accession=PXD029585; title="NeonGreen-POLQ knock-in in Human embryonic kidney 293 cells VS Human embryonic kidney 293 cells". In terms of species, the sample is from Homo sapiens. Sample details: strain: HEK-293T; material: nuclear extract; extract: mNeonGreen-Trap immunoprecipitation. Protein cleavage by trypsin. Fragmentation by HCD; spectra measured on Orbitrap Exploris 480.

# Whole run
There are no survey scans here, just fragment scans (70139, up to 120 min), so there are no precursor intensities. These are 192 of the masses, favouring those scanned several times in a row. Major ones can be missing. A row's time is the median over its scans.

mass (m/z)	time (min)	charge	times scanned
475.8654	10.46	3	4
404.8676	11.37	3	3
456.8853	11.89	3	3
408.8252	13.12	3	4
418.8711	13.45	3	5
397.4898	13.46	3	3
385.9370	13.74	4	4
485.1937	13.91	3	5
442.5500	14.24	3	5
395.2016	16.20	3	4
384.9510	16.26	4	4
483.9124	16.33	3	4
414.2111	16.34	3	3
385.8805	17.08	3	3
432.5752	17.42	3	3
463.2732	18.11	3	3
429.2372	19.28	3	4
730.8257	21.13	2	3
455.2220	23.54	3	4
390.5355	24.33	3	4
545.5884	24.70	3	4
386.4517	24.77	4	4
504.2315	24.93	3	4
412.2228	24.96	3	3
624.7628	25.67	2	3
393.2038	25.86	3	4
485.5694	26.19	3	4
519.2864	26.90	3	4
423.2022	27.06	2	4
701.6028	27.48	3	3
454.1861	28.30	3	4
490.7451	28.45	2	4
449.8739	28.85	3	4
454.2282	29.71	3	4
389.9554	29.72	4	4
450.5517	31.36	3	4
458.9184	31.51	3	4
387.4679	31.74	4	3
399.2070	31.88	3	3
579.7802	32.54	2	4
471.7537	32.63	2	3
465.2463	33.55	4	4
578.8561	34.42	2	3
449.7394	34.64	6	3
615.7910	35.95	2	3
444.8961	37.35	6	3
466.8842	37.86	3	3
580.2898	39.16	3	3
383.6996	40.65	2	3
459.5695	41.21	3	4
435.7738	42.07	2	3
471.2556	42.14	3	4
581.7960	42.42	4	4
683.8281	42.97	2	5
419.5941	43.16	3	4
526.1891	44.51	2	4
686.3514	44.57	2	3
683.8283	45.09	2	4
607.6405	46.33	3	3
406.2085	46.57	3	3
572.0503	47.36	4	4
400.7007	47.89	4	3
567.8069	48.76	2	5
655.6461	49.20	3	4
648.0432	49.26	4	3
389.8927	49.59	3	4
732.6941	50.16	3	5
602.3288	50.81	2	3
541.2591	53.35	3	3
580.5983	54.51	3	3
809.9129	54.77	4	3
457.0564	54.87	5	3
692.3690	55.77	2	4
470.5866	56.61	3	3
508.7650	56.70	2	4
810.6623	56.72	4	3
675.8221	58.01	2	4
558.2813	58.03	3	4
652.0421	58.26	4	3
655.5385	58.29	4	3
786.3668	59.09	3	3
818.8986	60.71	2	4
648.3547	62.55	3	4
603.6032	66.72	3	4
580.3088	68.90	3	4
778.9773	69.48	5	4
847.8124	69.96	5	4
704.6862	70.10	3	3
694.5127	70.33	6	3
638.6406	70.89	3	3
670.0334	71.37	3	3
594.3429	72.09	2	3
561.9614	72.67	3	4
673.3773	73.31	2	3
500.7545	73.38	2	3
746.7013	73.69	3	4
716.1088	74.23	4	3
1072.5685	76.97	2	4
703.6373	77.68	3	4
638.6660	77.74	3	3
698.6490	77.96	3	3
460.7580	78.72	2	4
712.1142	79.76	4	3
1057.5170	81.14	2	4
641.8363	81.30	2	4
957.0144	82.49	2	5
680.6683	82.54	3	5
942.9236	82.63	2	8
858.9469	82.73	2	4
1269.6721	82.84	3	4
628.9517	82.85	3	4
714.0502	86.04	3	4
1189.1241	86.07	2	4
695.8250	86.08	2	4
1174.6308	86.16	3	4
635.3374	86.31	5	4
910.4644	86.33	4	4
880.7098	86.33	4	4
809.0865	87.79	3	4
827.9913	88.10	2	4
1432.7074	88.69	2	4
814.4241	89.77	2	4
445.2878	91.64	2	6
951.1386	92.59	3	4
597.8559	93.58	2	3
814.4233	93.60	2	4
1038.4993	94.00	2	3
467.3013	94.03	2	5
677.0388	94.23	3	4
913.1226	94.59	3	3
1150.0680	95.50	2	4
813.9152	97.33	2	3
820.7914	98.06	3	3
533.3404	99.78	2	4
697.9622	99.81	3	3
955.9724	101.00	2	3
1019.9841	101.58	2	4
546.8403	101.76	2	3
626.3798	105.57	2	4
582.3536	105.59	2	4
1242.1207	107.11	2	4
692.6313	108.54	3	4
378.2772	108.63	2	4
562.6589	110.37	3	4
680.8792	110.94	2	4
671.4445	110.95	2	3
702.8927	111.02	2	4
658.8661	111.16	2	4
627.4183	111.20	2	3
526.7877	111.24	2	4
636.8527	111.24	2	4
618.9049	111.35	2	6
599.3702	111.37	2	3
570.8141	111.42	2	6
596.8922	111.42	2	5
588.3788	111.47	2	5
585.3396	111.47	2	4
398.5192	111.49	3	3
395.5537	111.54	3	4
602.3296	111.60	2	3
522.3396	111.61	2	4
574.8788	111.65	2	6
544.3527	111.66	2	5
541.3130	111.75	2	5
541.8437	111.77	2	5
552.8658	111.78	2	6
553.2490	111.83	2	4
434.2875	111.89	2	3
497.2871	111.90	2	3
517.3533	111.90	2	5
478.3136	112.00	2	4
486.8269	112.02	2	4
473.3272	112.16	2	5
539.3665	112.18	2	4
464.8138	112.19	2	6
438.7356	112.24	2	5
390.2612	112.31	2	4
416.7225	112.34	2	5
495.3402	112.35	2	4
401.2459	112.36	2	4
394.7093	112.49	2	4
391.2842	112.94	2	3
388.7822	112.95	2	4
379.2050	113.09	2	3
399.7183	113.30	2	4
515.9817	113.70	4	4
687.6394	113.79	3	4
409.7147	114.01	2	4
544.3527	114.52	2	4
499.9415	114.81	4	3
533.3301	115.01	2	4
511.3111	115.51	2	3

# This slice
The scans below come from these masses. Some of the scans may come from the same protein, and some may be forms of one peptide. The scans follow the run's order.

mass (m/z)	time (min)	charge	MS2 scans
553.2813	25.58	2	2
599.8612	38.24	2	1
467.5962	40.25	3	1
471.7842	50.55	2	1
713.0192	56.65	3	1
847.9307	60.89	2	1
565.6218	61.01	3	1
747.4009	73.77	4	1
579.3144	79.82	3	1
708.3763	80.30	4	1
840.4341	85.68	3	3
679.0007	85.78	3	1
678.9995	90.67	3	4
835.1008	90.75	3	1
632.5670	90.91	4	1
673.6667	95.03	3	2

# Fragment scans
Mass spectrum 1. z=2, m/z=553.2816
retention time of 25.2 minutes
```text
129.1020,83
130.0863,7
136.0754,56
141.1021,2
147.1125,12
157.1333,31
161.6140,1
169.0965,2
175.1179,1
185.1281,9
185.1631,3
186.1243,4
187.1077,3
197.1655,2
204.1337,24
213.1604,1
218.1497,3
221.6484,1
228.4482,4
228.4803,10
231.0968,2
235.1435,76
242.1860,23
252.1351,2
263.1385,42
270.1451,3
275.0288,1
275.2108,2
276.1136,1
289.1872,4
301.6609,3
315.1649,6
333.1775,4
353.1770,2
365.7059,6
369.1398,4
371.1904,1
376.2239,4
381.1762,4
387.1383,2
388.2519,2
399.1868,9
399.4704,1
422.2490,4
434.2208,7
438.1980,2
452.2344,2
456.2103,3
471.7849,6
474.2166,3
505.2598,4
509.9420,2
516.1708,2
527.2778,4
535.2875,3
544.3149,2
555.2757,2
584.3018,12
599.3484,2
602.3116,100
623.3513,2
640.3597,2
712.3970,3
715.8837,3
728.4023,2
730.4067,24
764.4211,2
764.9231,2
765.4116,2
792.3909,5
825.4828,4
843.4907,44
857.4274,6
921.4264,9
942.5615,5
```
Proposed peptides:
1) AIEEQM[Oxidation]VAAK [90%]
From: RNA cytidine acetyltransferase (NAT10, Q9H0A0)
Matched peaks: 129.1020 (y1-H2O), 130.0863 (y1-NH3), 147.1125 (y1), 157.1333 (a2), 185.1281 (b2), 218.1497 (y2), 289.1872 (y3), 388.2519 (y4), 535.2875 (y5), 599.3484 (y6-CH4SO), 792.3909 (y7), 921.4264 (y8)

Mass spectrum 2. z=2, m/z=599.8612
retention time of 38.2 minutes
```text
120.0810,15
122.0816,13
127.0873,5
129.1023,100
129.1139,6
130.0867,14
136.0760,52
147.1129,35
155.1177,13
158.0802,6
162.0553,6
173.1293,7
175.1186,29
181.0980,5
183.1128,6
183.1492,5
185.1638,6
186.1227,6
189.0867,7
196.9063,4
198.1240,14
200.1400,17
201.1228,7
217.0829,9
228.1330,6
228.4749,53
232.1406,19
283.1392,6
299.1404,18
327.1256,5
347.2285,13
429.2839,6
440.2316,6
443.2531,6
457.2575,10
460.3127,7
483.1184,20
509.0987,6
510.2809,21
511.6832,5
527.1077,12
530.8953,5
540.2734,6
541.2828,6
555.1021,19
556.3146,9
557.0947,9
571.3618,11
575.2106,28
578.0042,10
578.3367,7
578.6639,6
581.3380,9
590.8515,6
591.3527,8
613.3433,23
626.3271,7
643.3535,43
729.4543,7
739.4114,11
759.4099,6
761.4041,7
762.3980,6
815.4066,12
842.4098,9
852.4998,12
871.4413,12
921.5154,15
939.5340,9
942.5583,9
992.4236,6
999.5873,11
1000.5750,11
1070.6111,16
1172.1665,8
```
Proposed peptides:
1) KAGPNASIISLK [99%]
From: RNA cytidine acetyltransferase (NAT10, Q9H0A0)
Matched peaks: 129.1023 (y1-H2O), 130.0867 (y1-NH3), 147.1129 (y1), 183.1128 (b2-NH3), 200.1400 (b2), 347.2285 (y3), 460.3127 (y4), 590.8515 (precursor-H2O++), 591.3527 (precursor-NH3++), 626.3271 (b7), 739.4114 (b8), 852.4998 (b9), 921.5154 (b10-H2O), 939.5340 (b10), 942.5583 (y9), 999.5873 (y10), 1070.6111 (y11)

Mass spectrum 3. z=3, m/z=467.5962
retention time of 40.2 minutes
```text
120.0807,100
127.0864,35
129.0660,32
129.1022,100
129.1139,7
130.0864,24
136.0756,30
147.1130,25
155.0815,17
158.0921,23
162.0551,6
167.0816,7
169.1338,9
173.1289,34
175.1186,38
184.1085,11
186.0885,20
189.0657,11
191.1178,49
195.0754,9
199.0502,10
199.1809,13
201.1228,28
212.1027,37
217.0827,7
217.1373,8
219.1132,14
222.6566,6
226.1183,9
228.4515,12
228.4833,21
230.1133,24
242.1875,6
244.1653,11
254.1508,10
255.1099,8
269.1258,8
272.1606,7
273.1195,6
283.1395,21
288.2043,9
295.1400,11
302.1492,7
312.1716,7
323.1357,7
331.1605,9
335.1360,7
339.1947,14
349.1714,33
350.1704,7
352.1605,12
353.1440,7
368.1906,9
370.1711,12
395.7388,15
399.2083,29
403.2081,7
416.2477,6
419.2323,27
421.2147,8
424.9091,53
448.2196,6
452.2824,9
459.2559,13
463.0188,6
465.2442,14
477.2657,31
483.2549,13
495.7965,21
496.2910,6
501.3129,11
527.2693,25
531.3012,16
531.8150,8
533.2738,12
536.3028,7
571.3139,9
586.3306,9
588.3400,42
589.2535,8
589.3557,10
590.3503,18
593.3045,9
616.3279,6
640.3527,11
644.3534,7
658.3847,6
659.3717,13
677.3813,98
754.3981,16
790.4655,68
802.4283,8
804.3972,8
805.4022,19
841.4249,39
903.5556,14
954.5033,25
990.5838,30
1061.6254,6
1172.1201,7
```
Proposed peptides:
1) AGPNASIISLKSDK [99%]
From: RNA cytidine acetyltransferase (NAT10, Q9H0A0)
Matched peaks: 129.0660 (b2), 129.1022 (y1-H2O), 130.0864 (y1-NH3), 147.1130 (y1), 226.1183 (b3), 254.1508 (int ASI-H2O), 255.1099 (int NAS-H2O), 269.1258 (int GPN), 272.1606 (int ASI), 273.1195 (int NAS), 283.1395 (int PNA), 323.1357 (b4-NH3), 331.1605 (y3-H2O), 339.1947 (y6++), 349.1714 (y3), 370.1711 (int PNAS), 395.7388 (y7++), 416.2477 (int SLKS), 424.9091 (y12+++), 452.2824 (y8++), 459.2559 (y4-H2O), 477.2657 (y4), 483.2549 (int PNASI), 495.7965 (y9++), 588.3400 (y11++), 590.3503 (y5), 593.3045 (b7-H2O), 659.3717 (y6-H2O), 677.3813 (y6), 790.4655 (y7), 903.5556 (y8), 990.5838 (y9), 1061.6254 (y10)
Looks chimeric with: AFTQLSNLQSHR, 3+, precursor 467.91. Ions: 175.1186 (y1), 219.1132 (b2), 399.2083 (y3), 448.2196 (b4), 527.2693 (y4), 640.3527 (y5), 754.3981 (y6), 841.4249 (y7)

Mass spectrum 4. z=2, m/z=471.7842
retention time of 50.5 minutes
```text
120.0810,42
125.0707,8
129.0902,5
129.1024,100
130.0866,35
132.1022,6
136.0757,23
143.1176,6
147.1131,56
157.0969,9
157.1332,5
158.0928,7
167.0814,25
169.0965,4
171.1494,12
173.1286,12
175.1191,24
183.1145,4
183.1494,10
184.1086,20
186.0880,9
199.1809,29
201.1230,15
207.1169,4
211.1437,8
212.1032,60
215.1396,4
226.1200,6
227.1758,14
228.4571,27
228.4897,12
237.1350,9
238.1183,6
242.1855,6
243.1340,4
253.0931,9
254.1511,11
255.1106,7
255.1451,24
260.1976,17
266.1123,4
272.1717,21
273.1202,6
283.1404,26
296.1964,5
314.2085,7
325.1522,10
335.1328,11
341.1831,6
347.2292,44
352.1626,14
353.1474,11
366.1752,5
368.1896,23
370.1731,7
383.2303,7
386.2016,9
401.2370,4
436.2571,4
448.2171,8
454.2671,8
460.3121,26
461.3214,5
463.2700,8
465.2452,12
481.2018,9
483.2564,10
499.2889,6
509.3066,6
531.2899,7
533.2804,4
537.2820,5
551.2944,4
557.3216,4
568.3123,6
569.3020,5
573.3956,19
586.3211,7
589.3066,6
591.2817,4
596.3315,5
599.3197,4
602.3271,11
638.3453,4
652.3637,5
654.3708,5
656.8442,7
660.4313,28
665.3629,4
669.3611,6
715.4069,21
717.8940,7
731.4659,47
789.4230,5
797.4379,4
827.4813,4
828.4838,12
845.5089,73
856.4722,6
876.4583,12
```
Against scan 2, the neutral mass is about 256.15 Da lighter. The peaks in common include scan 2's y1, y3 and y4. Moved by the same mass: that scan's b7 to 370.1731 (b4 here), b8 to 483.2564 (b5 here).
Proposed peptides:
1) PNASIISLK [99%]
From: RNA cytidine acetyltransferase (NAT10, Q9H0A0)
Matched peaks: 129.1024 (y1-H2O), 130.0866 (y1-NH3), 147.1131 (y1), 158.0928 (int NA-CO), 173.1286 (int SI-CO), 183.1145 (int SI-H2O), 184.1086 (a2), 186.0880 (int NA), 199.1809 (int II-CO), 201.1230 (int SI), 212.1032 (b2), 227.1758 (int II), 242.1855 (y2-H2O), 255.1106 (int NAS-H2O), 255.1451 (a3), 260.1976 (y2), 266.1123 (b3-NH3), 273.1202 (int NAS), 283.1404 (b3), 296.1964 (int SII-H2O), 314.2085 (int SII), 347.2292 (y3), 352.1626 (b4-H2O), 353.1474 (b4-NH3), 370.1731 (b4), 386.2016 (int NASI), 401.2370 (int SIIS), 460.3121 (y4), 463.2700 (precursor-NH3++), 465.2452 (b5-H2O), 483.2564 (b5), 573.3956 (y5), 660.4313 (y6), 665.3629 (b7-H2O), 731.4659 (y7), 828.4838 (y8-NH3), 845.5089 (y8)

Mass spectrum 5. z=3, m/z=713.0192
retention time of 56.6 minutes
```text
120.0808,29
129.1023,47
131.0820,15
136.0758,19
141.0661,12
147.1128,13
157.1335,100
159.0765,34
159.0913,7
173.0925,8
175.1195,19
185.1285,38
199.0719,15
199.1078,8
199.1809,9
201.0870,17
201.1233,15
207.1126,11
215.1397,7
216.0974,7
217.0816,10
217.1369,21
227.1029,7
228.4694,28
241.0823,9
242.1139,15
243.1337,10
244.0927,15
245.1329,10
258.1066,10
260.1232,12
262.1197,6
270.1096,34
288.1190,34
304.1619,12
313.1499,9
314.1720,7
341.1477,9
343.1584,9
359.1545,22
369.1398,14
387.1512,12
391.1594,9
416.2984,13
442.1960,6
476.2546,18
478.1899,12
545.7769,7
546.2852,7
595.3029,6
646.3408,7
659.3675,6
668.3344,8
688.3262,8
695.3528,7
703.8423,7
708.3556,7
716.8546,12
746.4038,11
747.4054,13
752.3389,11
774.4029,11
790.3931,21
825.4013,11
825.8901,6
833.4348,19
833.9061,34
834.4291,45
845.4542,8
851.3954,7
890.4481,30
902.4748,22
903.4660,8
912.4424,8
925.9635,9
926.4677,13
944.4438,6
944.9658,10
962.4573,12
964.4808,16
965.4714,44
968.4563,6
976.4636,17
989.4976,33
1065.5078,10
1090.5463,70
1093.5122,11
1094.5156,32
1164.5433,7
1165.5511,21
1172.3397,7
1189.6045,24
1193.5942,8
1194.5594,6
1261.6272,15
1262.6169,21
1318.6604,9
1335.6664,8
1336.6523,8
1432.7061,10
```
Proposed peptides:
1) AIEEQMVAAKDVVM[Oxidation]EPTMK as its M+1 isotope [95%]
From: RNA cytidine acetyltransferase (NAT10, Q9H0A0)
Matched peaks: 129.1023 (y1-H2O), 147.1128 (y1), 157.1335 (a2), 185.1285 (b2), 314.1720 (b3), 476.2546 (y4), 668.3344 (y12++), 752.3389 (y6), 851.3954 (y7), 976.4636 (y17++), 1065.5078 (y9), 1193.5942 (y10), 1335.6664 (y12)

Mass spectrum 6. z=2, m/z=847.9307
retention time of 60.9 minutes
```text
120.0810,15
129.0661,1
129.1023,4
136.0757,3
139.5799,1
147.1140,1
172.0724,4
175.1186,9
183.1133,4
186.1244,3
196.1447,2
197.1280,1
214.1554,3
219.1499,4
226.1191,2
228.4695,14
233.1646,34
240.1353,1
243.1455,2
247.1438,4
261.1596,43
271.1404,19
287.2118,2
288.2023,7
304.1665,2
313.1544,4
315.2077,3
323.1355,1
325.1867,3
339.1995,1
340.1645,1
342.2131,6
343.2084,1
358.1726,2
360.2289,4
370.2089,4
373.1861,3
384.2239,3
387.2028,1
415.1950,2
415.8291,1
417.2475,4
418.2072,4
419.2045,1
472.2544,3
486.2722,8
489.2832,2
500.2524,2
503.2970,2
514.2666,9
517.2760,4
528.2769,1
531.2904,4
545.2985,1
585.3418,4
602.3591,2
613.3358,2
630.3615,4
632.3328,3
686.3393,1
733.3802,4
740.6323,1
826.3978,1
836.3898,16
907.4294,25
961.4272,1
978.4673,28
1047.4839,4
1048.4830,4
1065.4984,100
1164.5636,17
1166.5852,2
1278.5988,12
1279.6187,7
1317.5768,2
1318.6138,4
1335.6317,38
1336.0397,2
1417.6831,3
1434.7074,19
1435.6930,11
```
Proposed peptides:
1) IFVGNVSAACTSQELR [99%]
From: RNA-binding protein 14 (RBM14, Q96PK6)
Matched peaks: 120.0810 (imm(F)), 172.0724 (int GN), 175.1186 (y1), 219.1499 (int FV-CO), 233.1646 (a2), 243.1455 (b2-H2O), 247.1438 (int FV), 261.1596 (b2), 271.1404 (int VGN), 288.2023 (y2), 304.1665 (int FVG), 342.2131 (b3-H2O), 358.1726 (int GNVS), 360.2289 (b3), 370.2089 (int VGNV), 417.2475 (b4), 418.2072 (int FVGN), 503.2970 (a5), 514.2666 (b5-NH3), 528.2769 (y4-NH3), 531.2904 (b5), 545.2985 (y4), 613.3358 (b6-NH3), 630.3615 (b6), 632.3328 (y5), 733.3802 (y6), 836.3898 (y7), 907.4294 (y8), 961.4272 (y9-NH3), 978.4673 (y9), 1047.4839 (y10-H2O), 1048.4830 (y10-NH3), 1065.4984 (y10), 1164.5636 (y11), 1278.5988 (b13), 1318.6138 (y13-NH3), 1335.6317 (y13), 1417.6831 (y14-NH3), 1434.7074 (y14)

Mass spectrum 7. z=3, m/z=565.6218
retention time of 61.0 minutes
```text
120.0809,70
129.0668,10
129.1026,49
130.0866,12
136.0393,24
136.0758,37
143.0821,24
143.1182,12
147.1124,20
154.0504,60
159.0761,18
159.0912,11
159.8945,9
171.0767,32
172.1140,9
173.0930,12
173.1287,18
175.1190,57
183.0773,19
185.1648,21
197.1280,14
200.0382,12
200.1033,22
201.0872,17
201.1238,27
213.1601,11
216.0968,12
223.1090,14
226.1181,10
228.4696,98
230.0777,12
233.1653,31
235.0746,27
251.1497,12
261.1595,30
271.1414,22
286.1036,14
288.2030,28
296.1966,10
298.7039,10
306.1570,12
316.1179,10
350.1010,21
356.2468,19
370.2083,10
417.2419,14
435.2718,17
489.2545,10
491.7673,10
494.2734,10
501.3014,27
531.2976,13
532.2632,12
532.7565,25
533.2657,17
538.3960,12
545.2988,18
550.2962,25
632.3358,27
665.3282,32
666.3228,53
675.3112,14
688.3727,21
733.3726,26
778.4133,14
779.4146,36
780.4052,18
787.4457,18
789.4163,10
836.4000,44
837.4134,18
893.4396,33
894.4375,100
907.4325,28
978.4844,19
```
The same neutral mass as scan 6, at another charge and at about the same time. Shared peaks include scan 6's y1, y2, y4, y5, y6, y7, y8 and y9.
Proposed peptides:
1) IFVGNVSAACTSQELR [99%]
From: RNA-binding protein 14 (RBM14, Q96PK6)
Matched peaks: 120.0809 (imm(F)), 175.1190 (y1), 233.1653 (a2), 261.1595 (b2), 271.1414 (int VGN), 288.2030 (y2), 370.2083 (int VGNV), 417.2419 (b4), 531.2976 (b5), 545.2988 (y4), 632.3358 (y5), 733.3726 (y6), 836.4000 (y7), 907.4325 (y8), 978.4844 (y9)
Looks chimeric with: SM[Oxidation]DIDDFIR, 2+, precursor 564.26. Ions: 235.0746 (b2), 350.1010 (b3), 435.2718 (y3), 550.2962 (y4), 665.3282 (y5), 778.4133 (y6), 893.4396 (y7)

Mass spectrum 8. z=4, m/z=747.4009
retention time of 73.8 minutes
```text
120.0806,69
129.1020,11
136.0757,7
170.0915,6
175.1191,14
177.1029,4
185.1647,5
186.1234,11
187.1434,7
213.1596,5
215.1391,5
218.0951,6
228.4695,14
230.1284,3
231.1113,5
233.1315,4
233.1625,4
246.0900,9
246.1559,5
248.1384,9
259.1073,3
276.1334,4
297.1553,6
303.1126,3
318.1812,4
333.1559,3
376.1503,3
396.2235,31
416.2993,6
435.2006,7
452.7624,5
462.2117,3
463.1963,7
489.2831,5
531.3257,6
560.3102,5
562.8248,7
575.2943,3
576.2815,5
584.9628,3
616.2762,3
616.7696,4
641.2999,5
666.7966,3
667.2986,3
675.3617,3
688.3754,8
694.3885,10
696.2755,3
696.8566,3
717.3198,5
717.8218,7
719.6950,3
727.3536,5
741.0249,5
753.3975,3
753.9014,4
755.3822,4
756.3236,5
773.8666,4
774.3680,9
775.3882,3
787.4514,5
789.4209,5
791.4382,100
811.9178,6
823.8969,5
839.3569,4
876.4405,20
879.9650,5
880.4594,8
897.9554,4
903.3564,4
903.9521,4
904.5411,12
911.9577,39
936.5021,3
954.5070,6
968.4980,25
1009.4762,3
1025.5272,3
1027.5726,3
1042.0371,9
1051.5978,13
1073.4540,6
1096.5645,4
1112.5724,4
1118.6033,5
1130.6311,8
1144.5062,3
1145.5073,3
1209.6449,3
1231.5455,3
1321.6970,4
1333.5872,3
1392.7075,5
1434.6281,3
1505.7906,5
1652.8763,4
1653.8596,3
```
Proposed peptides:
1) NMGKPAQPALSREELEALFLPYDLKR [99%]
From: RNA cytidine acetyltransferase (NAT10, Q9H0A0)
Matched peaks: 120.0806 (imm(F)), 136.0757 (imm(Y)), 175.1191 (y1), 186.1234 (int GK), 218.0951 (a2), 246.0900 (b2), 297.1553 (int PAQ), 303.1126 (b3), 376.1503 (int PYD), 396.2235 (y6++), 416.2993 (y3), 452.7624 (y7++), 531.3257 (y4), 694.3885 (y5), 727.3536 (b7), 755.3822 (b14++), 791.4382 (y6), 811.9178 (b15++), 876.4405 (b16++), 904.5411 (y7), 911.9577 (b17++), 968.4980 (b18++), 1042.0371 (b19++), 1051.5978 (y8), 1130.6311 (y19++)
Looks chimeric with: QFGFIVLTTSAGIM[Oxidation]DHEEAR, 3+, precursor 746.70. Ions: 246.1559 (y2), 276.1334 (b2), 333.1559 (b3), 641.2999 (y5), 756.3236 (y6), 1144.5062 (y10), 1231.5455 (y11)

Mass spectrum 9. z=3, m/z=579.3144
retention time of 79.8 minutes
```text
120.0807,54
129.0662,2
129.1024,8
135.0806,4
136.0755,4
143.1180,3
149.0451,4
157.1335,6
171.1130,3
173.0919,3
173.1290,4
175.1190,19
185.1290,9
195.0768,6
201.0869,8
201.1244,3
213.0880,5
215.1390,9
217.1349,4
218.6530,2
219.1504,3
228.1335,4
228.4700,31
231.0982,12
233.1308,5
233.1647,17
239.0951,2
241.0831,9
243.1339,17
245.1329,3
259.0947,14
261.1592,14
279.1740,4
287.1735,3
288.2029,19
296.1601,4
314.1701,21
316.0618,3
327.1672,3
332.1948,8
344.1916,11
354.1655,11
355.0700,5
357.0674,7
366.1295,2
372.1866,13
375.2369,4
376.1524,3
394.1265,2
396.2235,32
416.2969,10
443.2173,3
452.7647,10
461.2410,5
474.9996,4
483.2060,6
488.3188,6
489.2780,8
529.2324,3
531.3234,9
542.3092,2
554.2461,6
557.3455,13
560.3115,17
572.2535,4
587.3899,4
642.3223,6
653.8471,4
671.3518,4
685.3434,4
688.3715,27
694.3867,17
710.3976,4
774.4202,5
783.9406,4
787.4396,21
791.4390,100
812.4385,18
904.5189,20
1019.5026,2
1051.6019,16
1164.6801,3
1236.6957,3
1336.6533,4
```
Compared with scan 8, the neutral mass is about 1250.65 Da lighter. Recurring here: that scan's y1, y3, y4, y5, y6, y6++, y7++ and y8.
Proposed peptides:
1) EELEALFLPYDLKR [99%]
From: RNA cytidine acetyltransferase (NAT10, Q9H0A0)
Matched peaks: 120.0807 (imm(F)), 136.0755 (imm(Y)), 157.1335 (int AL-CO), 173.0919 (int EA-CO), 175.1190 (y1), 185.1290 (int AL), 201.0869 (int EA), 215.1390 (int EL-CO), 231.0982 (a2), 233.1647 (int LF-CO), 241.0831 (b2-H2O), 243.1339 (int EL), 259.0947 (b2), 261.1592 (int LF), 296.1601 (int LEA-H2O), 314.1701 (int LEA), 332.1948 (int ALF), 354.1655 (b3-H2O), 376.1524 (int PYD), 396.2235 (y6++), 416.2969 (y3), 452.7647 (y7++), 461.2410 (int EALF), 483.2060 (b4-H2O), 531.3234 (y4), 554.2461 (b5-H2O), 572.2535 (b5), 685.3434 (b6), 694.3867 (y5), 774.4202 (y6-NH3), 791.4390 (y6), 904.5189 (y7), 1051.6019 (y8), 1164.6801 (y9)

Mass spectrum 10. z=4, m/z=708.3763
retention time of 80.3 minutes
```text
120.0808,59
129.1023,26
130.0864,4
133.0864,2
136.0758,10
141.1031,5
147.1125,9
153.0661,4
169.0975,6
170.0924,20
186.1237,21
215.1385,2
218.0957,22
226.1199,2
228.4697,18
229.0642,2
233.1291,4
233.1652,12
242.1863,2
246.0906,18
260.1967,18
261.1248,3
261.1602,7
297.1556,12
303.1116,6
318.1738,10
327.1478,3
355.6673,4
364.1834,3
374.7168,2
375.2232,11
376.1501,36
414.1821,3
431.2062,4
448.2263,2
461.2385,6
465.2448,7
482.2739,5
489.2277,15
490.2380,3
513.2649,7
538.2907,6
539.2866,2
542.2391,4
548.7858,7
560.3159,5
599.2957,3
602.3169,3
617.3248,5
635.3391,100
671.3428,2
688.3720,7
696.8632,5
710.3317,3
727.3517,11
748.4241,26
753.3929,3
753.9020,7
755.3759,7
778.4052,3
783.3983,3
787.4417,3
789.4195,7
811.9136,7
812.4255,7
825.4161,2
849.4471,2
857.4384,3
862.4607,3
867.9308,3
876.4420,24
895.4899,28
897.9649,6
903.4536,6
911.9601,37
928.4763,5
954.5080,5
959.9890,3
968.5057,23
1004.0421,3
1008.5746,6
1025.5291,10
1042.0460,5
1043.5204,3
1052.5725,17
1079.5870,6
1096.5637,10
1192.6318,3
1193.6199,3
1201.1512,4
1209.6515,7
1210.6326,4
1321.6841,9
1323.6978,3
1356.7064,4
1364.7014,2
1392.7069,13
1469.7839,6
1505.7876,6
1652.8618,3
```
Against scan 8, this peptide measures about 156.10 Da lighter. The peaks in common include scan 8's b2, b3, b7, b14++, b15++, b16++, b17++ and b18++. Shifted by that mass, divided by the ion's charge: scan 8's y3 to 260.1967 (y2 here), y4 to 375.2232 (y3 here), y5 to 538.2907 (y4 here), y6 to 635.3391 (y5 here), y6++ to 318.1738 (y5++ here).
Proposed peptides:
1) NMGKPAQPALSREELEALFLPYDLK [99%]
From: RNA cytidine acetyltransferase (NAT10, Q9H0A0)
Matched peaks: 120.0808 (imm(F)), 129.1023 (y1-H2O), 130.0864 (y1-NH3), 136.0758 (imm(Y)), 141.1031 (int PA-CO), 147.1125 (y1), 169.0975 (int PA), 186.1237 (int GK), 218.0957 (a2), 226.1199 (int QP), 229.0642 (b2-NH3), 233.1291 (int PY-CO), 233.1652 (int LF-CO), 242.1863 (y2-H2O), 246.0906 (b2), 260.1967 (y2), 261.1248 (int PY), 261.1602 (int LF), 297.1556 (int PAQ), 303.1116 (b3), 318.1738 (y5++), 355.6673 (b7-NH3++), 364.1834 (b7++), 374.7168 (y6++), 375.2232 (y3), 376.1501 (int PYD), 414.1821 (b4-NH3), 431.2062 (b4), 448.2263 (b9++), 461.2385 (int EALF), 465.2448 (int PAQPA), 538.2907 (y4), 599.2957 (b6), 617.3248 (y5-H2O), 635.3391 (y5), 710.3317 (b7-NH3), 727.3517 (b7), 748.4241 (y6), 755.3759 (b14++), 811.9136 (b15++), 867.9308 (b16-NH3++), 876.4420 (b16++), 895.4899 (y7), 903.4536 (b17-NH3++), 911.9601 (b17++), 959.9890 (b18-NH3++), 968.5057 (b18++), 1004.0421 (y17++), 1008.5746 (y8), 1052.5725 (y18++)

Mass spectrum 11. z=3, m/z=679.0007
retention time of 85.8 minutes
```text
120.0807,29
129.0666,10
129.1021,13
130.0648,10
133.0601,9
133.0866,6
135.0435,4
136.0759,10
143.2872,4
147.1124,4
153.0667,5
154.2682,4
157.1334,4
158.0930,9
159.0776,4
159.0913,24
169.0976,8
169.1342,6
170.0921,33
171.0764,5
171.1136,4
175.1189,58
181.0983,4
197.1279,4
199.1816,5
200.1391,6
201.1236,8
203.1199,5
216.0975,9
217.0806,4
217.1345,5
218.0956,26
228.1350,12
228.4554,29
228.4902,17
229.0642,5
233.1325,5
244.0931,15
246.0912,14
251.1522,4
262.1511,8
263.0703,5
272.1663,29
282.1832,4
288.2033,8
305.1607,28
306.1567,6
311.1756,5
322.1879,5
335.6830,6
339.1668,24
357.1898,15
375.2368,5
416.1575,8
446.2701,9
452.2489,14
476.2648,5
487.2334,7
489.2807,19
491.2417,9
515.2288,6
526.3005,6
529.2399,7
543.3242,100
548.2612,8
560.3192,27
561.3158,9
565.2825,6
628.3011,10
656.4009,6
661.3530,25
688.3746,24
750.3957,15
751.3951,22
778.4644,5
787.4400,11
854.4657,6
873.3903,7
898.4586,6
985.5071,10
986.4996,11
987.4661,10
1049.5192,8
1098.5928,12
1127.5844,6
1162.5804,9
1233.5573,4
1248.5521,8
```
Proposed peptides:
1) NMVDYHLIM[Oxidation]DMIPAISR [85%]
2) NMVDYHLIMDM[Oxidation]IPAISR [15%]
The peaks do not settle the modification site.
From: RNA cytidine acetyltransferase (NAT10, Q9H0A0)
Matched peaks (best match): 136.0759 (imm(Y)), 158.0930 (y1-NH3), 175.1189 (y1), 218.0956 (a2), 229.0642 (b2-NH3), 246.0912 (b2), 262.1511 (y2), 272.1663 (y5++), 282.1832 (int IPA), 375.2368 (y3), 416.1575 (int DYH), 446.2701 (y4), 515.2288 (int VDYH), 526.3005 (y5-NH3), 529.2399 (int DYHL), 543.3242 (y5), 656.4009 (y6), 787.4400 (y7), 873.3903 (b7), 985.5071 (y9-CH4SO), 1049.5192 (y9), 1098.5928 (y10-CH4SO), 1162.5804 (y10), 1248.5521 (b10)

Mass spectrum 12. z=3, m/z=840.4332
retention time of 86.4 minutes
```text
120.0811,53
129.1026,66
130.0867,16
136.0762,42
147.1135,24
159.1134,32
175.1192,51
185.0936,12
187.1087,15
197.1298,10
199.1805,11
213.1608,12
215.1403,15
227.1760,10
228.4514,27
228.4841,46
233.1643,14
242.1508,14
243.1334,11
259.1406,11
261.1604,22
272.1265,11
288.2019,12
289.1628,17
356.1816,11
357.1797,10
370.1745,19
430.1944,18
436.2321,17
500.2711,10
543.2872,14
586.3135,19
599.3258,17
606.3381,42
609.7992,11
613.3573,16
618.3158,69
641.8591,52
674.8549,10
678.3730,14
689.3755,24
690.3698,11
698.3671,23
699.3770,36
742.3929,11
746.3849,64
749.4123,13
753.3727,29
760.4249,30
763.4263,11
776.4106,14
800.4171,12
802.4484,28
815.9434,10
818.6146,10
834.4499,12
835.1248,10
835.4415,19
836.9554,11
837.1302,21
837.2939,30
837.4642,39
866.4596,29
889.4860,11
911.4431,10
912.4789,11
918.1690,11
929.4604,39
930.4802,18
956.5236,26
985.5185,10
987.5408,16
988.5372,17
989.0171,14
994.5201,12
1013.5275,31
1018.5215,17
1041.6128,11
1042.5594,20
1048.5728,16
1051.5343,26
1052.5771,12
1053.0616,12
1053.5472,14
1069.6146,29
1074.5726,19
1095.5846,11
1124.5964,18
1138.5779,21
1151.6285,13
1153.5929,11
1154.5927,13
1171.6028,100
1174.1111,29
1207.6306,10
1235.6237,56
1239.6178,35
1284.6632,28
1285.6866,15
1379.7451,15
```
Proposed peptides:
1) SVDQLEKEIELPSGQLM[Oxidation]GLFNR [99%]
From: RNA cytidine acetyltransferase (NAT10, Q9H0A0)
Matched peaks: 120.0811 (imm(F)), 159.1134 (a2), 175.1192 (y1), 187.1087 (b2), 289.1628 (y2), 357.1797 (int DQL), 370.1745 (int PSGQ), 430.1944 (b4), 436.2321 (y3), 500.2711 (int LEKE), 586.3135 (y11-CH4SO++), 606.3381 (y5), 609.7992 (y11-NH3++), 618.3158 (y11++), 674.8549 (y12++), 689.3755 (y6-CH4SO), 753.3727 (y6), 800.4171 (b7), 866.4596 (y7), 911.4431 (b8-H2O), 929.4604 (b8), 987.5408 (y9-CH4SO), 988.5372 (y9-CH4SO isotope), 989.0171 (y17++), 994.5201 (y8), 1051.5343 (y9), 1074.5726 (y10-CH4SO), 1138.5779 (y10), 1207.6306 (y21-H2O++), 1235.6237 (y11), 1284.6632 (b11)

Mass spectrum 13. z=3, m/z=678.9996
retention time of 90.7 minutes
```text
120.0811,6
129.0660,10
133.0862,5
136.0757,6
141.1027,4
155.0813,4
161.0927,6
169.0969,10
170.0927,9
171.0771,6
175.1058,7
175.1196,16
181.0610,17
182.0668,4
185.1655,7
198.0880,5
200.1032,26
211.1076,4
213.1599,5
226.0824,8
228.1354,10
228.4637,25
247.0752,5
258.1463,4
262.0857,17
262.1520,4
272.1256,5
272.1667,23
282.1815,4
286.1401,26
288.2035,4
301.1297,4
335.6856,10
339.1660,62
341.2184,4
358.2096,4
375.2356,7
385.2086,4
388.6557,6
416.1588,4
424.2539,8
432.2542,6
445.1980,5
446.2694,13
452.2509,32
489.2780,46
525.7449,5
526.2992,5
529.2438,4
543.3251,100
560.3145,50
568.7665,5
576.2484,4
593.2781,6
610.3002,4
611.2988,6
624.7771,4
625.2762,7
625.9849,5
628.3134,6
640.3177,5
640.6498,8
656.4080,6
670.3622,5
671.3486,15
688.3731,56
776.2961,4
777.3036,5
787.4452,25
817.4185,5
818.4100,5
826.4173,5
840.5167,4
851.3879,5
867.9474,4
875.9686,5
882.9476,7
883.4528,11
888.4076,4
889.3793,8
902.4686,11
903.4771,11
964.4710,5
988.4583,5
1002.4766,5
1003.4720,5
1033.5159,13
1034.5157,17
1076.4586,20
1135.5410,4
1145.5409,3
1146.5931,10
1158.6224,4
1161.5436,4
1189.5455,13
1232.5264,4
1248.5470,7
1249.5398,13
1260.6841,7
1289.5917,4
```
The same precursor as scan 11, but 5 min later. A modification may sit on another residue here, which would move the fragments between the two sites. Shared peaks include scan 11's y1, y2, y3, y4, y5, y5++, y6 and y7.
Proposed peptides:
1) NM[Oxidation]VDYHLIMDMIPAISR [99%]
From: RNA cytidine acetyltransferase (NAT10, Q9H0A0)
Matched peaks: 136.0757 (imm(Y)), 175.1196 (y1), 198.0880 (b2-CH4SO), 262.0857 (b2), 262.1520 (y2), 272.1667 (y5++), 282.1815 (int IPA), 358.2096 (y3-NH3), 375.2356 (y3), 388.6557 (b6++), 416.1588 (int DYH), 445.1980 (b7++), 446.2694 (y4), 526.2992 (y5-NH3), 529.2438 (int DYHL), 543.3251 (y5), 624.7771 (b10++), 656.4080 (y6), 776.2961 (b6), 787.4452 (y7), 889.3793 (b7), 902.4686 (y8), 903.4771 (y8 isotope), 1002.4766 (b8), 1003.4720 (b8 isotope), 1033.5159 (y9), 1146.5931 (y10), 1248.5470 (b10)

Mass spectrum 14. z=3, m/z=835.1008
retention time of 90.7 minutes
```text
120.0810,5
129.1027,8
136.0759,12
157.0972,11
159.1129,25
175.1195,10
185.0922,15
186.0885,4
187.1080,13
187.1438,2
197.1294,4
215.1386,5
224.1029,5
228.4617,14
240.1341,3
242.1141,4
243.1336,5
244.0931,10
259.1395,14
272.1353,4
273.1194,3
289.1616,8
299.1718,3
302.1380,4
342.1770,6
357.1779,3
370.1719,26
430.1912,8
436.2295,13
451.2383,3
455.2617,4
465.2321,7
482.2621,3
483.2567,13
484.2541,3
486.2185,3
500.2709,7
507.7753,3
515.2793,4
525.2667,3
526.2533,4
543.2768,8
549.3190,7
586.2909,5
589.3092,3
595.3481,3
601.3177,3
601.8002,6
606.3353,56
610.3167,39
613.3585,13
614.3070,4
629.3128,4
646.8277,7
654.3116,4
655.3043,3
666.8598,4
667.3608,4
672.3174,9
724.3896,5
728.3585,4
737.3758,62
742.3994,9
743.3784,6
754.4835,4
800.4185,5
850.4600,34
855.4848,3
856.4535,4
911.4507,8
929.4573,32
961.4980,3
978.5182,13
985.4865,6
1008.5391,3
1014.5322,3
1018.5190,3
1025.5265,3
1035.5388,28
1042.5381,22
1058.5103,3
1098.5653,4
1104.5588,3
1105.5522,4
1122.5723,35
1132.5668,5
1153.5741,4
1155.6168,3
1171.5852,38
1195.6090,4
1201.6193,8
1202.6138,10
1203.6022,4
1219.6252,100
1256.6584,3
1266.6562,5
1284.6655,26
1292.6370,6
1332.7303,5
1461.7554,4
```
Relative to scan 12, this peptide measures about 16.00 Da lighter. The peaks in common include scan 12's b4, b7, b8, b11, y1, y2, y3 and y5. Moved by the same mass: that scan's y6 to 737.3758, y7 to 850.4600, y8 to 978.5182, y9 to 1035.5388, y10 to 1122.5723.
Proposed peptides:
1) SVDQLEKEIELPSGQLMGLFNR [99%]
From: RNA cytidine acetyltransferase (NAT10, Q9H0A0)
Matched peaks: 120.0810 (imm(F)), 157.0972 (int PS-CO), 159.1129 (a2), 175.1195 (y1), 185.0922 (int PS), 186.0885 (int GQ), 187.1080 (b2), 215.1386 (int LE-CO), 224.1029 (int PSG-H2O), 242.1141 (int PSG), 243.1336 (int LE), 244.0931 (int DQ), 272.1353 (y2-NH3), 273.1194 (int SGQ), 289.1616 (y2), 299.1718 (int GQL), 302.1380 (b3), 357.1779 (int DQL), 370.1719 (int PSGQ), 430.1912 (b4), 436.2295 (y3), 465.2321 (b8++), 483.2567 (int PSGQL), 486.2185 (int DQLE), 500.2709 (int LEKE), 515.2793 (a5), 525.2667 (b5-H2O), 526.2533 (b5-NH3), 543.2768 (b5), 549.3190 (y4), 586.2909 (b10++), 589.3092 (y5-NH3), 601.8002 (y11-NH3++), 606.3353 (y5), 610.3167 (y11++), 654.3116 (b6-H2O), 666.8598 (y12++), 667.3608 (y12++ isotope), 672.3174 (b6), 737.3758 (y6), 800.4185 (b7), 850.4600 (y7), 911.4507 (b8-H2O), 929.4573 (b8), 961.4980 (y8-NH3), 978.5182 (y8), 1018.5190 (y9-NH3), 1035.5388 (y9), 1042.5381 (b9), 1104.5588 (y10-H2O), 1105.5522 (y10-NH3), 1122.5723 (y10), 1153.5741 (b10-H2O), 1171.5852 (b10), 1201.6193 (y11-H2O), 1202.6138 (y11-H2O isotope), 1219.6252 (y11), 1266.6562 (b11-H2O), 1284.6655 (b11), 1461.7554 (y13)

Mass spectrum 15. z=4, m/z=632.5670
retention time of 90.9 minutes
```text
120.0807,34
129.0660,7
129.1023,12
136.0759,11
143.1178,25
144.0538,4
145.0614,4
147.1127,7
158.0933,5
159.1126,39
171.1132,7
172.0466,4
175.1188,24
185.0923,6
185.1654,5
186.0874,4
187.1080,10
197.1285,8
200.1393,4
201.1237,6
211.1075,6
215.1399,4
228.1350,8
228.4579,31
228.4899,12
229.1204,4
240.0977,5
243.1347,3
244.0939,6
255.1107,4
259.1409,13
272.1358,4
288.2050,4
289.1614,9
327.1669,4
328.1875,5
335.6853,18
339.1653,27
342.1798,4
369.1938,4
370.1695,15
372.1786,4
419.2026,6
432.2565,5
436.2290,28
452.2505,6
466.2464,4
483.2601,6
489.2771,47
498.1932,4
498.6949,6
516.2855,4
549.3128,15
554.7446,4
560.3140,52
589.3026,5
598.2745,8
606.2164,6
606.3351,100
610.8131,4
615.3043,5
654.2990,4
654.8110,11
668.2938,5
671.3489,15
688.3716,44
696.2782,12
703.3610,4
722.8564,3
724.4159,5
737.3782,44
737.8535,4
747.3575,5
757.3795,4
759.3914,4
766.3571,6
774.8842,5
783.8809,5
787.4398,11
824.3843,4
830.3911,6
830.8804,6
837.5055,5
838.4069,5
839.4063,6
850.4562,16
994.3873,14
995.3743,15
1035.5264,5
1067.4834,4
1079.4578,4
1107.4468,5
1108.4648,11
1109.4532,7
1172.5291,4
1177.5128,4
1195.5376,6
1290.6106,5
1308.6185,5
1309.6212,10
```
Relative to scan 14, the neutral mass is about 23.96 Da heavier. Shared peaks include scan 14's y1, y2, y3, y4, y5, y6, y7 and y9. Shifted by that mass, divided by the ion's charge: scan 14's b6 to 696.2782, b7 to 824.3843, b10 to 1195.5376, b10++ to 598.2745, b11 to 1308.6185.
Proposed peptides:
1) SVDQLEKEIELPSGQLMGLFNR with an aluminium ion in place of three protons (+23.958 Da); the site is not settled [90%]
From: RNA cytidine acetyltransferase (NAT10, Q9H0A0)
Matched peaks: 120.0807 (imm(F)), 143.1178 (int GL-CO), 145.0614 (int SG), 158.0933 (y1-NH3), 159.1126 (a2), 171.1132 (int GL), 175.1188 (y1), 185.0923 (int PS), 186.0874 (int GQ), 187.1080 (b2), 215.1399 (int LE-CO), 243.1347 (int LE), 272.1358 (y2-NH3), 289.1614 (y2), 369.1938 (y6++), 370.1695 (int PSGQ), 372.1786 (int EIE), 419.2026 (y3-NH3), 436.2290 (y3), 549.3128 (y4), 589.3026 (y5-NH3), 598.2745 (b10++), 606.3351 (y5), 654.8110 (b11++), 696.2782 (b6), 722.8564 (y13-NH3++), 737.3782 (y6), 737.8535 (b13-H2O++), 766.3571 (b14-H2O++), 824.3843 (b7), 830.3911 (b15-H2O++), 830.8804 (b15-NH3++), 839.4063 (b15++), 850.4562 (y7), 1035.5264 (y9), 1177.5128 (b10-H2O), 1195.5376 (b10), 1290.6106 (b11-H2O), 1308.6185 (b11)

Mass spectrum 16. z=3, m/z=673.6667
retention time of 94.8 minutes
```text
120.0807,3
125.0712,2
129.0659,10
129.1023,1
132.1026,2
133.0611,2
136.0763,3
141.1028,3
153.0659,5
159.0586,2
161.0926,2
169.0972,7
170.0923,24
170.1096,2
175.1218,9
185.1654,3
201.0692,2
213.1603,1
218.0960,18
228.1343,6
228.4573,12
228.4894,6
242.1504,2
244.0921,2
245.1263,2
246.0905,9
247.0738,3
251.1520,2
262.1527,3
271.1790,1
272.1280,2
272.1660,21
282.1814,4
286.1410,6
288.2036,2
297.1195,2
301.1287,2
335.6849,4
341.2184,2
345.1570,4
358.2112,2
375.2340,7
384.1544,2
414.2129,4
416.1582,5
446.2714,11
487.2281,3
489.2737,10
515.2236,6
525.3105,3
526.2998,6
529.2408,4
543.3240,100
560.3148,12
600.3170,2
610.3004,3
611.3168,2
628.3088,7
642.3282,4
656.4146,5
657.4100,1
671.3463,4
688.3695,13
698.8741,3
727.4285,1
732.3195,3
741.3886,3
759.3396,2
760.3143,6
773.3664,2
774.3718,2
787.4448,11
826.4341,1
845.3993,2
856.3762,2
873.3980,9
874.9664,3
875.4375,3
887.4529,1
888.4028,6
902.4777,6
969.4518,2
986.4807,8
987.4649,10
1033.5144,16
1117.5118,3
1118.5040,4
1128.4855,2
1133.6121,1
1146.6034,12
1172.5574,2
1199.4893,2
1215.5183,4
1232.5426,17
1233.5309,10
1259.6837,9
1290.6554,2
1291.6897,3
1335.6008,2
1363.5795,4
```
Compared with scan 13, this peptide measures about 16.00 Da lighter. Recurring here: scan 13's y4, y5, y5++, y6, y7, y8, y9 and y10. Moved by the same mass: scan 13's b2 to 246.0905, b6 to 760.3143, b7 to 873.3980, b8 to 986.4807, b10 to 1232.5426.
Proposed peptides:
1) NMVDYHLIMDMIPAISR [99%]
From: RNA cytidine acetyltransferase (NAT10, Q9H0A0)
Matched peaks: 136.0763 (imm(Y)), 141.1028 (int PA-CO), 169.0972 (int PA), 175.1218 (y1), 218.0960 (a2), 245.1263 (y2-NH3), 246.0905 (b2), 247.0738 (int MD), 251.1520 (int HL), 262.1527 (y2), 272.1660 (y5++), 282.1814 (int IPA), 301.1287 (int YH), 345.1570 (b3), 358.2112 (y3-NH3), 375.2340 (y3), 414.2129 (int YHL), 416.1582 (int DYH), 446.2714 (y4), 515.2236 (int VDYH), 525.3105 (y5-H2O), 526.2998 (y5-NH3), 529.2408 (int DYHL), 543.3240 (y5), 656.4146 (y6), 698.8741 (y12++), 760.3143 (b6), 787.4448 (y7), 845.3993 (a7), 856.3762 (b7-NH3), 873.3980 (b7), 887.4529 (y15++), 902.4777 (y8), 969.4518 (b8-NH3), 986.4807 (b8), 1033.5144 (y9), 1117.5118 (b9), 1146.6034 (y10), 1215.5183 (b10-NH3), 1232.5426 (b10), 1259.6837 (y11), 1363.5795 (b11)

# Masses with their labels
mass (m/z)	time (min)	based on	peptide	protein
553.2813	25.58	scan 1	AIEEQM[Oxidation]VAAK	NAT10
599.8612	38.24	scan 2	KAGPNASIISLK	NAT10
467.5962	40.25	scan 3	AGPNASIISLKSDK	NAT10
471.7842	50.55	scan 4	PNASIISLK	NAT10
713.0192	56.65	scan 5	AIEEQMVAAKDVVM[Oxidation]EPTMK as its M+1 isotope	NAT10
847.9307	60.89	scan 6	IFVGNVSAACTSQELR	RBM14
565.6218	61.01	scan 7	IFVGNVSAACTSQELR	RBM14
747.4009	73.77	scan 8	NMGKPAQPALSREELEALFLPYDLKR	NAT10
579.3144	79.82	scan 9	EELEALFLPYDLKR	NAT10
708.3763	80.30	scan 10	NMGKPAQPALSREELEALFLPYDLK	NAT10
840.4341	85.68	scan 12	SVDQLEKEIELPSGQLM[Oxidation]GLFNR	NAT10
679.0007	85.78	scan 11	NMVDYHLIM[Oxidation]DMIPAISR (site uncertain)	NAT10
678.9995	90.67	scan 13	NM[Oxidation]VDYHLIMDMIPAISR	NAT10
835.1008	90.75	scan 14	SVDQLEKEIELPSGQLMGLFNR	NAT10
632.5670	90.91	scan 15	SVDQLEKEIELPSGQLMGLFNR + an aluminium ion in place of three protons (+23.958 Da) (site open)	NAT10
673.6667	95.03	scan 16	NMVDYHLIMDMIPAISR	NAT10

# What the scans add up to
- Scans 1, 2, 3, 4, 5, 8, 9, 10, 11, 12, 13, 14, 15 and 16: 10 peptides of RNA cytidine acetyltransferase (NAT10, Q9H0A0). These scans cover residues 799-824, 831-847, 876-897, 913-931 and 978-992 of its 1025 residues.